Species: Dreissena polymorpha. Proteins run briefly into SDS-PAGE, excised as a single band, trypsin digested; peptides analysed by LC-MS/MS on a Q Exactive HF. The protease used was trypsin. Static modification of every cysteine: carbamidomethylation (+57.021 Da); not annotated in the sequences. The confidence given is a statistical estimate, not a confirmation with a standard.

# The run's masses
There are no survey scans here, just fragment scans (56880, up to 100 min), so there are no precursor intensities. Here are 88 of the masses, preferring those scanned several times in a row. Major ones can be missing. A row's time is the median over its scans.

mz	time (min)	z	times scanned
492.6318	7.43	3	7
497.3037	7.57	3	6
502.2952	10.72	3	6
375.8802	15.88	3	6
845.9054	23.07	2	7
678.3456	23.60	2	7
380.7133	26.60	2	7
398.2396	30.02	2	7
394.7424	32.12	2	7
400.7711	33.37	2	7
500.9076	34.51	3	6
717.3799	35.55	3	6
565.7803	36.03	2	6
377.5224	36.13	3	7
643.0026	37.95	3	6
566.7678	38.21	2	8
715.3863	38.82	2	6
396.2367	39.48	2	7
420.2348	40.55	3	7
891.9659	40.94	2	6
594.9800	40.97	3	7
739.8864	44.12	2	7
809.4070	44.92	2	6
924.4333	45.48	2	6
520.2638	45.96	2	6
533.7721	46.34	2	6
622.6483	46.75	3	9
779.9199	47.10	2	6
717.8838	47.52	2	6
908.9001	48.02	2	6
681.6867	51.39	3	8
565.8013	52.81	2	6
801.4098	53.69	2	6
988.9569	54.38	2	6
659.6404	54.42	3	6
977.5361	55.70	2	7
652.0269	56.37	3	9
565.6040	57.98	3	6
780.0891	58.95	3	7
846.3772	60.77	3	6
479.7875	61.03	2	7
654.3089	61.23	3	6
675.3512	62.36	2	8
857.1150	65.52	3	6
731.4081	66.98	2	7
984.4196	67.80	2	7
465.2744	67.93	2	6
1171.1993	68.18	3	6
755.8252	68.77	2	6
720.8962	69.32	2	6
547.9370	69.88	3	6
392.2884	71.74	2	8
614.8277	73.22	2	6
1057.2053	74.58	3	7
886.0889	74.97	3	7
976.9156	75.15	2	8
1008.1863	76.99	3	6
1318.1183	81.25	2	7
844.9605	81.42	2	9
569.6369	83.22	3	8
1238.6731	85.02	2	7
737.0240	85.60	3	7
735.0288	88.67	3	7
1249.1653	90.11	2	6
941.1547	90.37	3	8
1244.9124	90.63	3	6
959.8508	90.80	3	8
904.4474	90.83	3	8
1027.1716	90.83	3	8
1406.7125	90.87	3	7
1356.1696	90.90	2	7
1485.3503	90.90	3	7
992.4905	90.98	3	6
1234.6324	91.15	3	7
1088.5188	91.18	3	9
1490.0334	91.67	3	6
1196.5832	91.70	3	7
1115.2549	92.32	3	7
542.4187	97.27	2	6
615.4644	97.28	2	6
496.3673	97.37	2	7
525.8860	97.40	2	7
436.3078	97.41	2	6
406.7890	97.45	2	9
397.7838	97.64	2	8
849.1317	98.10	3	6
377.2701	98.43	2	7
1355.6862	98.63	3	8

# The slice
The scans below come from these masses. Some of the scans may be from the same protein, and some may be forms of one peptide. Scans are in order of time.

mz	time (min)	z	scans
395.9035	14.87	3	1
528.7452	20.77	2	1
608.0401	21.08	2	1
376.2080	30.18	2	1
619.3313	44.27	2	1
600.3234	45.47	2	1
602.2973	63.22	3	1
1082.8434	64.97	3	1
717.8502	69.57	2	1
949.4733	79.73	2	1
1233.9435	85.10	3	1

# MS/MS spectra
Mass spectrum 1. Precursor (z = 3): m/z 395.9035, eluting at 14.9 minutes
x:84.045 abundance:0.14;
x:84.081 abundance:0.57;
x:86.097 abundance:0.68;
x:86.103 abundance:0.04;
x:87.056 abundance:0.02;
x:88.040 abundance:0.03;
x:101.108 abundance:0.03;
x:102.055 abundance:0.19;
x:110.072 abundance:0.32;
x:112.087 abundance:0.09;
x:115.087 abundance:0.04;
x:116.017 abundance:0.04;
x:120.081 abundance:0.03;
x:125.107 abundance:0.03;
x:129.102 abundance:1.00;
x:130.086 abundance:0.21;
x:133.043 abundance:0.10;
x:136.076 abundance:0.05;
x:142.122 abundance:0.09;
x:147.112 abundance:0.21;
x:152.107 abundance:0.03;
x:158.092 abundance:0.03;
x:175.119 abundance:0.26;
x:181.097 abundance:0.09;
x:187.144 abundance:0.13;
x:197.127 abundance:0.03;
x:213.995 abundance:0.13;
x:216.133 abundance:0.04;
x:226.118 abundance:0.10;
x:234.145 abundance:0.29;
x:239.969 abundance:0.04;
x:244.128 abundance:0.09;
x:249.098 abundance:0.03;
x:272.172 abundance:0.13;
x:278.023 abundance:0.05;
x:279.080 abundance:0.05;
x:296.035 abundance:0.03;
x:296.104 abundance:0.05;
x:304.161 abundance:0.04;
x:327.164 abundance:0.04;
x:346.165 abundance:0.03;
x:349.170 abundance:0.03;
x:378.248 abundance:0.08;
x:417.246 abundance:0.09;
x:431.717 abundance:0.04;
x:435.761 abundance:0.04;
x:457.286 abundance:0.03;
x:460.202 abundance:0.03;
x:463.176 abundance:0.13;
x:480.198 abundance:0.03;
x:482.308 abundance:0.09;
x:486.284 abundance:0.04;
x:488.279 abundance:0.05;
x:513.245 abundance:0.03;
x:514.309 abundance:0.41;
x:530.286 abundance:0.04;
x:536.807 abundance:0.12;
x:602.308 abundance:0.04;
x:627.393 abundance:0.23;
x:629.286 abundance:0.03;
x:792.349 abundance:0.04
Marked peaks: 84.08 -> Imm-K-17; 86.10 -> Imm-L/I; 88.04 -> Imm-D; 101.11 -> Imm-K; 112.09 -> Imm-R-17; 158.09 -> y1-17; 175.12 -> y1; 187.14 -> a2; 197.13 -> b2-18; 272.17 -> y2; 378.25 -> y7(2+); 435.76 -> y8(2+); 457.29 -> y4; 486.28 -> y9(2+); 514.31 -> y5; 536.81 -> y10(2+); 627.39 -> y6
Peptide: LTTDKIGGKPR - 0.99
From: U1 small nuclear ribonucleoprotein 70 kDa (DPMN_001490, A0A9D4MK54)

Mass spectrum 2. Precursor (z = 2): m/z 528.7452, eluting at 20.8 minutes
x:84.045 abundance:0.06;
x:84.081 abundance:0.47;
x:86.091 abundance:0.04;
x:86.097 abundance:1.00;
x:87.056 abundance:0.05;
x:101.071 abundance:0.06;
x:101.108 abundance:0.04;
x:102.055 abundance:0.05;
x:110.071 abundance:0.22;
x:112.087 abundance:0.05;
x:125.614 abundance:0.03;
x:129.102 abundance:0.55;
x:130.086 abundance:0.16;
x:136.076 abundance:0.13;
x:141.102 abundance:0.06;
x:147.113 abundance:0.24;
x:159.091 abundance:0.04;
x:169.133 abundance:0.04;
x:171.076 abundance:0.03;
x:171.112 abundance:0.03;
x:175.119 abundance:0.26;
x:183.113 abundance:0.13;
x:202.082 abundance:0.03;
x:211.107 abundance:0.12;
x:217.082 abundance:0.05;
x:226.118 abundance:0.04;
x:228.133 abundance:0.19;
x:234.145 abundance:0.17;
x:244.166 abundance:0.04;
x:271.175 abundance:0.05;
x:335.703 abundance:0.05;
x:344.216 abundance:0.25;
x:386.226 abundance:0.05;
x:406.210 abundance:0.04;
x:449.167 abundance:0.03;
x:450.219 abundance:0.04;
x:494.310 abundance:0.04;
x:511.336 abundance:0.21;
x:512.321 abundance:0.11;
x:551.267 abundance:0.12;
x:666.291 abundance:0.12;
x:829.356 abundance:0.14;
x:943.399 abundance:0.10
Marked peaks: 84.05 -> Imm-E-18; 84.08 -> Imm-K-17; 86.10 -> Imm-L/I; 87.06 -> Imm-N; 101.11 -> Imm-K; 102.06 -> Imm-E; 129.10 -> y1-18; 130.09 -> y1-17; 136.08 -> Imm-Y; 147.11 -> y1; 211.11 -> b2-17; 217.08 -> int. DT; 228.13 -> b2; 234.15 -> y2; 450.22 -> y4; 551.27 -> y5; 666.29 -> y6; 829.36 -> y7; 943.40 -> y8
Peptide: INYDTSESK - 0.99
From: U1 small nuclear ribonucleoprotein 70 kDa (DPMN_001490, A0A9D4MK54)

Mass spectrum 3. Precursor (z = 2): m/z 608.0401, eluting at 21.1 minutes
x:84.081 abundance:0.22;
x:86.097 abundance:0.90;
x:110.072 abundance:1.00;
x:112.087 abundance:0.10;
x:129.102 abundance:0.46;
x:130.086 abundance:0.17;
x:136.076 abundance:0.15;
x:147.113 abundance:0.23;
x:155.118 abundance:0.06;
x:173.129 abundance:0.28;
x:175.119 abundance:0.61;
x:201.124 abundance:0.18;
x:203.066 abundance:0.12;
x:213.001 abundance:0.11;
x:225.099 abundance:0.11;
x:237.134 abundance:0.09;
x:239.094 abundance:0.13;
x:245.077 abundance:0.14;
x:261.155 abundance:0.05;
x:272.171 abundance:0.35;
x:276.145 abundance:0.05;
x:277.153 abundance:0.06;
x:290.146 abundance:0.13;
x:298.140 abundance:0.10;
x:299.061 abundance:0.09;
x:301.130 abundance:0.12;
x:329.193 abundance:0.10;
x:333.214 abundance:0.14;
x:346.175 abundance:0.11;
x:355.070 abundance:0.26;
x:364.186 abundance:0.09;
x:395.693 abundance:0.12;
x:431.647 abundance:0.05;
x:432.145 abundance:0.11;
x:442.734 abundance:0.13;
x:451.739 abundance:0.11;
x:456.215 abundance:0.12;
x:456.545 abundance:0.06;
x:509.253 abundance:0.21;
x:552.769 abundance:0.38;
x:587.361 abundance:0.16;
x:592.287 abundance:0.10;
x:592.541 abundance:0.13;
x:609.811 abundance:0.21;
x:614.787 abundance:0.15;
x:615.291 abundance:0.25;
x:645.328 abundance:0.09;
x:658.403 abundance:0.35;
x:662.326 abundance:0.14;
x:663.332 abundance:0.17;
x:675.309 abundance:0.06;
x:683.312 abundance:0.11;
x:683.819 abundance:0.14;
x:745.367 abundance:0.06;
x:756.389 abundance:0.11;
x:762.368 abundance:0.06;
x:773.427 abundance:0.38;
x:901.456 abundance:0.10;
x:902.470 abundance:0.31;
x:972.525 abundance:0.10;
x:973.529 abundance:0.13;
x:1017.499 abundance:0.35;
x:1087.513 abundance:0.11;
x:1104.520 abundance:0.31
Marked peaks: no ion series assigned
Peptide: no peptide assigned

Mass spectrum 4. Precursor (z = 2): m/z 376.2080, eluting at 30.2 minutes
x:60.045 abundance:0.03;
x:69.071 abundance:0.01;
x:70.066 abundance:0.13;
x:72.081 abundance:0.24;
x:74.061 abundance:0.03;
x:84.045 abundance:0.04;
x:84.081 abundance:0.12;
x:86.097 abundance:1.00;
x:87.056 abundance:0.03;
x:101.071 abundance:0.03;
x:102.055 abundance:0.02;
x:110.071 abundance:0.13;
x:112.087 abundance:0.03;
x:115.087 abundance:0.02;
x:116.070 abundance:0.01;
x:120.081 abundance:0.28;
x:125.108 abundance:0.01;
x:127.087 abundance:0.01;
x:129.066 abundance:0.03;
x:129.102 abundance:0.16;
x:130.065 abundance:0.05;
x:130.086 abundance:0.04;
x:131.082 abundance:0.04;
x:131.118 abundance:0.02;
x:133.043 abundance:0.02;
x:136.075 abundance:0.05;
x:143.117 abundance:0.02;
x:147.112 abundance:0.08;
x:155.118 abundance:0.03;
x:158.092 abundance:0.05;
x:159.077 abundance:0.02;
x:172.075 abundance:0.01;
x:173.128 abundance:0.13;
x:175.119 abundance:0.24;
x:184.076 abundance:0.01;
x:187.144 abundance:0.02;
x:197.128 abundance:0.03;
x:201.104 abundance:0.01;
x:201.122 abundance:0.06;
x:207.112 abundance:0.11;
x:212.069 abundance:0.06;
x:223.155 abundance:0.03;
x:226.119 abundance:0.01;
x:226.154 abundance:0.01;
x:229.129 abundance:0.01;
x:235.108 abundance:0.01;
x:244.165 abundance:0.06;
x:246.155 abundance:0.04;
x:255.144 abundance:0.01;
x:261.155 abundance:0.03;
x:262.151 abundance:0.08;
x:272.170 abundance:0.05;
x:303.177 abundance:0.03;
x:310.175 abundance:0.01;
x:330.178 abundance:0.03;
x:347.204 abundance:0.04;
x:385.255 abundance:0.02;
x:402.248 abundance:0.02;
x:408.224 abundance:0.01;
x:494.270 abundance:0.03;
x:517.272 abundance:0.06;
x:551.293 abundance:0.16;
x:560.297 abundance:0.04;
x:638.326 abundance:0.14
Marked peaks: 60.05 -> Imm-S; 74.06 -> Imm-T; 86.10 -> Imm-L/I; 112.09 -> Imm-R-17; 120.08 -> Imm-F; 158.09 -> y1-17; 173.13 -> a2; 175.12 -> y1; 201.12 -> b2; 229.13 -> y2-17; 246.16 -> y2; 330.18 -> y3-17; 347.20 -> y3; 494.27 -> y4; 551.29 -> y5; 638.33 -> y6
Peptide: LSGFTAR - 0.99
From: ABC transporter domain-containing protein (DPMN_091665, A0A9D4QZG1)

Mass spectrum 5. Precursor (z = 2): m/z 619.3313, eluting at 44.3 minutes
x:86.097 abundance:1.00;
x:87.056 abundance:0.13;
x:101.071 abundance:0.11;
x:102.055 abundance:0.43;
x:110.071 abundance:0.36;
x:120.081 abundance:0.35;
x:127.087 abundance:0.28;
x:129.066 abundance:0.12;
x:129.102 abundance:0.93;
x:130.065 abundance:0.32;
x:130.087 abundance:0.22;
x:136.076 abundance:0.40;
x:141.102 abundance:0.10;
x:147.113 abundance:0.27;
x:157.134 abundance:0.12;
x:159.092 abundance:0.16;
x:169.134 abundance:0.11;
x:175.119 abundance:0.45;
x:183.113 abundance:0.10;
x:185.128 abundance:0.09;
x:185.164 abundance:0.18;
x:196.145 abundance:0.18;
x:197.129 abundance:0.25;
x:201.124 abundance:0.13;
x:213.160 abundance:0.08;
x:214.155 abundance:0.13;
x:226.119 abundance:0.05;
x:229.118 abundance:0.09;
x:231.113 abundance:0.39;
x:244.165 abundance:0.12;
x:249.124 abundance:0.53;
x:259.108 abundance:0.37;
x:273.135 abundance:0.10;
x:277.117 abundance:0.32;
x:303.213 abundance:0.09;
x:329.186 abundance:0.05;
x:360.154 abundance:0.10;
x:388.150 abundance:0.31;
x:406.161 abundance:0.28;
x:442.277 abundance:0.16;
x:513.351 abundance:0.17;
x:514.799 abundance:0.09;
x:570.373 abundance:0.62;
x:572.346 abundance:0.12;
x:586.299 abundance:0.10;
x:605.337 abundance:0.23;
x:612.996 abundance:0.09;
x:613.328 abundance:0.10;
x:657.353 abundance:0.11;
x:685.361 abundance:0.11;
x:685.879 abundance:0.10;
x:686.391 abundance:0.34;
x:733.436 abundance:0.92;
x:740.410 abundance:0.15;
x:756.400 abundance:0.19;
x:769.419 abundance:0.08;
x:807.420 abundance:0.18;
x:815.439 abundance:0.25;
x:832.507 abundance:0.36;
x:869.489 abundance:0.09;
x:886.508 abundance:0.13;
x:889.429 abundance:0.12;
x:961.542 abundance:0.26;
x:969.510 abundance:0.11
Marked peaks: 86.10 -> Imm-L/I; 102.06 -> a1; 120.08 -> Imm-F; 129.10 -> y1-18; 130.09 -> y1-17; 136.08 -> Imm-Y; 147.11 -> y1; 201.12 -> int. EV-28; 229.12 -> int. EV; 249.12 -> a2; 259.11 -> b2-18; 277.12 -> b2; 303.21 -> y2; 388.15 -> b3-18; 406.16 -> b3; 513.35 -> y4; 570.37 -> y5; 733.44 -> y6; 832.51 -> y7; 961.54 -> y8
Peptide: EFEVYGPIRK - 0.99
From: U1 small nuclear ribonucleoprotein 70 kDa (DPMN_001490, A0A9D4MK54)

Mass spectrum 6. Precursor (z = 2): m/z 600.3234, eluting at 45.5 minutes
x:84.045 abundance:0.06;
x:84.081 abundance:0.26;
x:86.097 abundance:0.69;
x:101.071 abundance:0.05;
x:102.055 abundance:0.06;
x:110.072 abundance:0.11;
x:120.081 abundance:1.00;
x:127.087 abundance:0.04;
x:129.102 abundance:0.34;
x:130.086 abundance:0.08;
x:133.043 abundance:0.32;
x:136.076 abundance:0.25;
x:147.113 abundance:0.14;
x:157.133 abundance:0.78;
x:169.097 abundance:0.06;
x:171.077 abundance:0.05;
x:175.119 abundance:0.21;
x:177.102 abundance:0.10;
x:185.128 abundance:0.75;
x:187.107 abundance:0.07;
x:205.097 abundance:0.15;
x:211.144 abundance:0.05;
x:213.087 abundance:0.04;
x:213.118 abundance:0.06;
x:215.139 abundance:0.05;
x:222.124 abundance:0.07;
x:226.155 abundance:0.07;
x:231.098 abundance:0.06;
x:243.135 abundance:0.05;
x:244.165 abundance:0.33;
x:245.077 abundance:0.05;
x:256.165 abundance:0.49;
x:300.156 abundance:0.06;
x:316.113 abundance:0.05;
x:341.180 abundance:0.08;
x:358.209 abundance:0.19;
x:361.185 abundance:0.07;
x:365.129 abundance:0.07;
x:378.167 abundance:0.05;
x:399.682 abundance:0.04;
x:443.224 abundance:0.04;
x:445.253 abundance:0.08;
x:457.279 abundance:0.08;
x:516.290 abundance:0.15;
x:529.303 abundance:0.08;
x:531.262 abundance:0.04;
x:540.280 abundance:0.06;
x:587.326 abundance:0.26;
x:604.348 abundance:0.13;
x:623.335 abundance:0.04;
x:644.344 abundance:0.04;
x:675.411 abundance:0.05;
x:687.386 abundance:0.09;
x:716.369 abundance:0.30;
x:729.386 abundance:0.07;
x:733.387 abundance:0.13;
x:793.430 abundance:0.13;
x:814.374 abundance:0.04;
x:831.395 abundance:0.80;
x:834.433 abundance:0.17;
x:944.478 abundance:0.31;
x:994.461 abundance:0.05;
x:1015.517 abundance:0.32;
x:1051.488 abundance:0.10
Marked peaks: 84.05 -> Imm-E-18; 86.10 -> Imm-L/I; 102.06 -> Imm-E; 157.13 -> a2; 175.12 -> y1; 185.13 -> b2; 245.08 -> int. DE; 256.17 -> b3; 300.16 -> int. AID; 316.11 -> int. DEA; 445.25 -> y4; 516.29 -> y5; 587.33 -> y6; 716.37 -> y7; 814.37 -> y8-17; 831.40 -> y8; 944.48 -> y9; 1015.52 -> y10
Peptide: ALAIDEAANGVR - 0.99
From: 17-beta-hydroxysteroid dehydrogenase 14 (DPMN_013765, A0A9D4N883)
Apparently also in the isolation window: FGCTEFVNPK/2 at m/z 599.78, with 147.11 -> y1; 205.10 -> b2; 244.17 -> y2; 358.21 -> y3; 365.13 -> b3; 457.28 -> y4; 604.35 -> y5; 733.39 -> y6; 834.43 -> y7; 994.46 -> y8; 1051.49 -> y9

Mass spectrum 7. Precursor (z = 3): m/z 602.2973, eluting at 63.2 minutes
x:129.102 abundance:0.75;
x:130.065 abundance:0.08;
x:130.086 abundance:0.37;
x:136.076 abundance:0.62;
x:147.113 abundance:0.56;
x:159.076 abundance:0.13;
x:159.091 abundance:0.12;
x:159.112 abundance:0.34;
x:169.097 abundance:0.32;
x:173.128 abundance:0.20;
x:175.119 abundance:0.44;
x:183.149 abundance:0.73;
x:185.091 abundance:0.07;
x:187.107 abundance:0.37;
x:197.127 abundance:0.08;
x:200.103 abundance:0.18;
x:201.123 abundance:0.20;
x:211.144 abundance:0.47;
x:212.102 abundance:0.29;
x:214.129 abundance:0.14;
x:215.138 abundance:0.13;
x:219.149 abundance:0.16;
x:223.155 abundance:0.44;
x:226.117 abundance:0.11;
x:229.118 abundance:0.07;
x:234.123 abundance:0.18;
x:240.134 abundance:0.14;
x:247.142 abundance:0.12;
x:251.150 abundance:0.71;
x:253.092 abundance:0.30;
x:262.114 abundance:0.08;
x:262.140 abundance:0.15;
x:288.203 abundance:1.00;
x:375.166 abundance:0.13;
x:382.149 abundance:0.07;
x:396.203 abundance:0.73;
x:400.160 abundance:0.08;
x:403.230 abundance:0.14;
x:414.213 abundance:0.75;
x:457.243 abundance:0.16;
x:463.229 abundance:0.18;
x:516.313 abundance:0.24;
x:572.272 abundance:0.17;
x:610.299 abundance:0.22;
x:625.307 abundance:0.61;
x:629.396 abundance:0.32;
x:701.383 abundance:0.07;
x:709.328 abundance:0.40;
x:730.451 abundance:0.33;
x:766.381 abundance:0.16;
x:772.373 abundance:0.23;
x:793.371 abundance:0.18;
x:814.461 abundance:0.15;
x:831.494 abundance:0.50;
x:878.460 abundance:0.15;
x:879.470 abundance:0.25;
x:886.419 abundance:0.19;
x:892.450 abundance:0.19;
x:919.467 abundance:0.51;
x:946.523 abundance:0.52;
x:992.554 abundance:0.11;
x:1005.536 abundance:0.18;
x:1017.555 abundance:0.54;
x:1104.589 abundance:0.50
Marked peaks: 129.10 -> y1-18; 130.09 -> y1-17; 136.08 -> Imm-Y; 147.11 -> y1; 223.16 -> a2; 251.15 -> b2; 375.17 -> int. YPN; 396.20 -> b3-18; 400.16 -> int. HDF; 414.21 -> b3; 457.24 -> y3; 463.23 -> int. PLHD; 572.27 -> y4; 610.30 -> int. PLHDF; 625.31 -> b5; 709.33 -> y5; 772.37 -> b6; 886.42 -> b7; 919.47 -> y7
Peptide: HLYPNFNPLHDFYK - 0.99
From: VPS10 domain-containing protein (DPMN_016320, A0A9D4NCQ9)

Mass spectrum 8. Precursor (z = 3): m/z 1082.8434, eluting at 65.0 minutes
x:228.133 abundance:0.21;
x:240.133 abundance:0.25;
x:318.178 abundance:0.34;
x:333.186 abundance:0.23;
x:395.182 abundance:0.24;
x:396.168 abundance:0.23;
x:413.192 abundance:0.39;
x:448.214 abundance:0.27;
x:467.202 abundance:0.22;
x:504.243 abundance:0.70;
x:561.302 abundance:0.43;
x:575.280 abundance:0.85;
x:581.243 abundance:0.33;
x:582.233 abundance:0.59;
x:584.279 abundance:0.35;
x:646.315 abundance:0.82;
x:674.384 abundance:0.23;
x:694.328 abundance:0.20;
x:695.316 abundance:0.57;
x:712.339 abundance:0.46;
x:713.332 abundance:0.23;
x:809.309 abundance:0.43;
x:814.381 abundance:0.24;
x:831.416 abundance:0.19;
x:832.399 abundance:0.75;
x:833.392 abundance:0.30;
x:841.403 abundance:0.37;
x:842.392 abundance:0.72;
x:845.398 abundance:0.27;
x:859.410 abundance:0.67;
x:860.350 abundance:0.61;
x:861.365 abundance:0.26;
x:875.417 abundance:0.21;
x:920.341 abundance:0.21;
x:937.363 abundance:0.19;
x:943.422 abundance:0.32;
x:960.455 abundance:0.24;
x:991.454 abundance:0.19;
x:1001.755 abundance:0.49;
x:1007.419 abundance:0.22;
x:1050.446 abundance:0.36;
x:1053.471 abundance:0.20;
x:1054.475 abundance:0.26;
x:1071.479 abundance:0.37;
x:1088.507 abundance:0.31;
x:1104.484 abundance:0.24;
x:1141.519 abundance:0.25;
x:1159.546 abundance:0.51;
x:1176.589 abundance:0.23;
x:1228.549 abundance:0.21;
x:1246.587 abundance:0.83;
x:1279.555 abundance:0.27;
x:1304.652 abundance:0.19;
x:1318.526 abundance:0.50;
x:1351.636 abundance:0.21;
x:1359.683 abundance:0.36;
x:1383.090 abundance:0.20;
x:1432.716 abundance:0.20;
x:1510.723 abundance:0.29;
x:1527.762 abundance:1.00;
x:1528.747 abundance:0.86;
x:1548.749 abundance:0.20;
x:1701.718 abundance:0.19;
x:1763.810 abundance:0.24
Marked peaks: 318.18 -> y3; 395.18 -> b3-18; 396.17 -> b3-17; 413.19 -> b3; 467.20 -> b4-17; 504.24 -> y5; 575.28 -> y6; 581.24 -> b5-18; 582.23 -> b5-17; 646.32 -> y7; 694.33 -> b6-18; 695.32 -> b6-17; 712.34 -> b6; 814.38 -> y8-18; 831.42 -> a7; 832.40 -> y8; 841.40 -> b7-18; 842.39 -> b7-17; 859.41 -> b7; 943.42 -> y9-17; 960.46 -> y9; 991.45 -> b17-18(2+); 1053.47 -> b9-18; 1054.48 -> b9-17; 1071.48 -> b9; 1088.51 -> y10; 1141.52 -> y11-18; 1159.55 -> y11; 1228.55 -> y12-18; 1246.59 -> y12; 1359.68 -> y13; 1510.72 -> y15-17; 1527.76 -> y15; 1701.72 -> b14-17
Peptide: QFHADLFPDTKCEEPALSAQQWAAGENGK isolated at M+1 - 0.99
From: Coronin (DPMN_056136, A0A9D4CR63)

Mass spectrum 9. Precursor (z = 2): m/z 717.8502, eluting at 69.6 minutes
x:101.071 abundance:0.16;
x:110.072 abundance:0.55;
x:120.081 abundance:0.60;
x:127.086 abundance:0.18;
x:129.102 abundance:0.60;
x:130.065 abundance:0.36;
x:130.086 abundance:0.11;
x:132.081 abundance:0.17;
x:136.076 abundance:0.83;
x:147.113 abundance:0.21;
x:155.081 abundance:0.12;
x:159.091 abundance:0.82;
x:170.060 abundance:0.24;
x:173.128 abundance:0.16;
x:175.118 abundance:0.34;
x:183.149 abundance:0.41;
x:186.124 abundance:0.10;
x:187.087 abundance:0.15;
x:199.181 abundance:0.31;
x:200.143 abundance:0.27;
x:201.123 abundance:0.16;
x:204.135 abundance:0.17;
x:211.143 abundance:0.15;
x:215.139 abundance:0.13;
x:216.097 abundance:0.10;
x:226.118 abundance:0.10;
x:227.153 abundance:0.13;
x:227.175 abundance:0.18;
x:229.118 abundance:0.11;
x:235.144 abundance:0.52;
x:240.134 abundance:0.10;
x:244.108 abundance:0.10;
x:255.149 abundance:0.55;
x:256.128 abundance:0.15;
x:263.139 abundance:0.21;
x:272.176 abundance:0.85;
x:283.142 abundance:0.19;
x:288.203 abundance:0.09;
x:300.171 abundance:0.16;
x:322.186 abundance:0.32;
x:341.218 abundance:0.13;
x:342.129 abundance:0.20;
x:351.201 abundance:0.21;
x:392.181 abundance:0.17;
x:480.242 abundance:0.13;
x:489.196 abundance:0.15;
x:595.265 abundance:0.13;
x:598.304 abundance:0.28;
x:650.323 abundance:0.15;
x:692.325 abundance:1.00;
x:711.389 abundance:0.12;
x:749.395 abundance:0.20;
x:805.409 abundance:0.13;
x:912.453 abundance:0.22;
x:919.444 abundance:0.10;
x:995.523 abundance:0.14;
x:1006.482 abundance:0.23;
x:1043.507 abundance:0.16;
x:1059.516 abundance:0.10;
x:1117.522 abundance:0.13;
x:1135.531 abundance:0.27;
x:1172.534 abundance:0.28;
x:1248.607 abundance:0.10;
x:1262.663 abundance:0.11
Marked peaks: 120.08 -> Imm-F; 129.10 -> y1-18; 130.09 -> y1-17; 147.11 -> y1; 159.09 -> Imm-W; 186.12 -> y2-18; 204.14 -> y2; 272.18 -> a2; 300.17 -> b2; 342.13 -> int. PDE; 351.20 -> y3; 480.24 -> y4; 489.20 -> int. PDEF; 595.27 -> y5; 692.33 -> y6; 805.41 -> y7; 919.44 -> y8; 1006.48 -> y9; 1117.52 -> y10-18; 1135.53 -> y10; 1248.61 -> y11
Peptide: WLESNLPDEFGK - 0.99
From: SUI1 domain-containing protein (DPMN_001581, A0A9D4MKB3)

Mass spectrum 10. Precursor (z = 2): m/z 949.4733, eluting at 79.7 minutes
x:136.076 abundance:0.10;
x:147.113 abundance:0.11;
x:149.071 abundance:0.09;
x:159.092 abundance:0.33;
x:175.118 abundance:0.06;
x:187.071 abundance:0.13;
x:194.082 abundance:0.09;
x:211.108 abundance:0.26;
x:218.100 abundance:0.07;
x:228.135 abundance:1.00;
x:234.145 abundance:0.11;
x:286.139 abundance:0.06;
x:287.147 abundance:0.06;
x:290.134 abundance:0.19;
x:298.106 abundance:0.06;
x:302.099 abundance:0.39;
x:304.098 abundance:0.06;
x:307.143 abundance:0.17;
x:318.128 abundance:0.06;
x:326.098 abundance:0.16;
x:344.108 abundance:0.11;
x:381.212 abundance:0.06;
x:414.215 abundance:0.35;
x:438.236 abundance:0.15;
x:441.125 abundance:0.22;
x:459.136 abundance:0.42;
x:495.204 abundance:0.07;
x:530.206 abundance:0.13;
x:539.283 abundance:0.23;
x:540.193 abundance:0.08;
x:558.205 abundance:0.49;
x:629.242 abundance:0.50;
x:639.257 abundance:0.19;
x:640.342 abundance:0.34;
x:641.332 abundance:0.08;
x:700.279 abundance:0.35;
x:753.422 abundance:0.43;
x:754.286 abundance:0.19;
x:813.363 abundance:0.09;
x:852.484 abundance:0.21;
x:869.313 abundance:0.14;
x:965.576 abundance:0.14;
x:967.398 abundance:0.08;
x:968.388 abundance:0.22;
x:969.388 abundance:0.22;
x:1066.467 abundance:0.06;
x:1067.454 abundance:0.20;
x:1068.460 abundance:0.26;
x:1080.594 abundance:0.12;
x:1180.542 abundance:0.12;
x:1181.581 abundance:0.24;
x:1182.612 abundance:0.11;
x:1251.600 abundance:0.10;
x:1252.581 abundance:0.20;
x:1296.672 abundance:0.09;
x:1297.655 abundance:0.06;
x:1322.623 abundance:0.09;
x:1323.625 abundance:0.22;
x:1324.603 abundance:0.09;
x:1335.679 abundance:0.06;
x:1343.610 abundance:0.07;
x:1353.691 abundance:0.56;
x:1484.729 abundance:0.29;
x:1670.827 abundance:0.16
Marked peaks: 147.11 -> y1; 159.09 -> Imm-W; 211.11 -> b2-17; 228.14 -> b2; 234.15 -> y2; 290.13 -> int. WM-28; 304.10 -> int. MGD; 318.13 -> int. WM; 381.21 -> y3; 414.22 -> b3; 438.24 -> y4; 539.28 -> y5; 700.28 -> b6-17; 753.42 -> y7; 852.48 -> y8; 965.58 -> y9; 1080.59 -> y10; 1296.67 -> y12; 1335.68 -> y13-18; 1353.69 -> y13; 1484.73 -> y14
Peptide: VQWMGDTDLVLTTGFSK - 0.99
From: Coronin (DPMN_056136, A0A9D4CR63)

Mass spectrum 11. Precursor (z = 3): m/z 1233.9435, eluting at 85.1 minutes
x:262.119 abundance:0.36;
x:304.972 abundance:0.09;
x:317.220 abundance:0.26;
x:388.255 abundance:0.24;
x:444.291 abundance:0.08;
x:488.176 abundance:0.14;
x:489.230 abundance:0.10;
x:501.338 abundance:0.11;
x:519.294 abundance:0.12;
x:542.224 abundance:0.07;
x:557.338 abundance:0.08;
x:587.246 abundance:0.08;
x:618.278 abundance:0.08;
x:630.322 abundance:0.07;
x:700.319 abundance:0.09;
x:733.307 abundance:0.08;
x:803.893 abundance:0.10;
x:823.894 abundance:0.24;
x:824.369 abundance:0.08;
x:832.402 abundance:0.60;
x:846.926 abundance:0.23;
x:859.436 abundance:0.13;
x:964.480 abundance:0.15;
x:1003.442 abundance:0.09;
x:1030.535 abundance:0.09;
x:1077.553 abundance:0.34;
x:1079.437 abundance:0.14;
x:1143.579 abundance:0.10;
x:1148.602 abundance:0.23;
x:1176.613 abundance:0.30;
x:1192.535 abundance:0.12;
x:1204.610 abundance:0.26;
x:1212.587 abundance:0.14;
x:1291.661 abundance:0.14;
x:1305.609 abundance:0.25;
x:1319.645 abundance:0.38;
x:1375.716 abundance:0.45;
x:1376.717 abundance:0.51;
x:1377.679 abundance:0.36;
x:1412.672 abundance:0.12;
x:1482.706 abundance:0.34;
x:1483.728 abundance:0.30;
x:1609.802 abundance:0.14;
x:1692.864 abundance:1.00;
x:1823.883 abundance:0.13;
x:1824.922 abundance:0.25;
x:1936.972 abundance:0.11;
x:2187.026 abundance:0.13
Marked peaks: 262.12 -> b2; 317.22 -> y3; 388.26 -> y4; 489.23 -> int. PLYD; 501.34 -> y5; 618.28 -> int. PLYDE; 733.31 -> int. PLYDED; 803.89 -> b15(2+); 823.89 -> b16-17(2+); 832.40 -> b16(2+); 846.93 -> y15(2+); 964.48 -> b9; 1077.55 -> b10; 1176.61 -> b11; 1204.61 -> y11; 1291.66 -> b12; 1319.65 -> y12; 1482.71 -> y13; 1692.86 -> y15; 1823.88 -> y16; 1936.97 -> y17
Peptide: NFSSALKTDIVDSNNGVLMPLYDEDTNMLLAIGK isolated at M+1 - 0.60; or NFSSALKTDIVDSNN(deam)GVLMPLYDEDTNMLLAIGK - 0.25
The 1 Da shift has two readings: isotope or deamidation.
From: Coronin (DPMN_056136, A0A9D4CR63)

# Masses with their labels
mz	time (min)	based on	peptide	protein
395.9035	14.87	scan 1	LTTDKIGGKPR	U1 small nuclear ribonucleoprotein 70 kDa (A0A9D4MK54)
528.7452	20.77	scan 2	INYDTSESK	U1 small nuclear ribonucleoprotein 70 kDa (A0A9D4MK54)
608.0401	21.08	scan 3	unlabelled	-
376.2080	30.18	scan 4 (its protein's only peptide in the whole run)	LSGFTAR	ABC transporter domain-containing protein (A0A9D4QZG1) (rests on one peptide)
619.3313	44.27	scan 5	EFEVYGPIRK	U1 small nuclear ribonucleoprotein 70 kDa (A0A9D4MK54)
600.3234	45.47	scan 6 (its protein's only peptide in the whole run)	ALAIDEAANGVR	17-beta-hydroxysteroid dehydrogenase 14 (A0A9D4N883) (rests on one peptide)
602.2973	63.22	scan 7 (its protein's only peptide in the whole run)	HLYPNFNPLHDFYK	VPS10 domain-containing protein (A0A9D4NCQ9) (rests on one peptide)
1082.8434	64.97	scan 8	QFHADLFPDTKCEEPALSAQQWAAGENGK isolated at M+1	Coronin (A0A9D4CR63)
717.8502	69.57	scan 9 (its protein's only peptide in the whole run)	WLESNLPDEFGK	SUI1 domain-containing protein (A0A9D4MKB3) (rests on one peptide)
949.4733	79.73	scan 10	VQWMGDTDLVLTTGFSK	Coronin (A0A9D4CR63)
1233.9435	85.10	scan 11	NFSSALKTDIVDSNNGVLMPLYDEDTNMLLAIGK isolated at M+1 (uncertain)	Coronin (A0A9D4CR63)

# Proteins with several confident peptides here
- Scans 1, 2 and 5: 3 peptides of U1 small nuclear ribonucleoprotein 70 kDa (DPMN_001490, A0A9D4MK54). These scans cover residues 60-68, 72-81 and 84-94 of its 112 residues.
- Scans 8, 10 and 11: 3 peptides of Coronin (DPMN_056136, A0A9D4CR63). These scans cover residues 223-239, 252-285 and 359-387 of its 429 residues.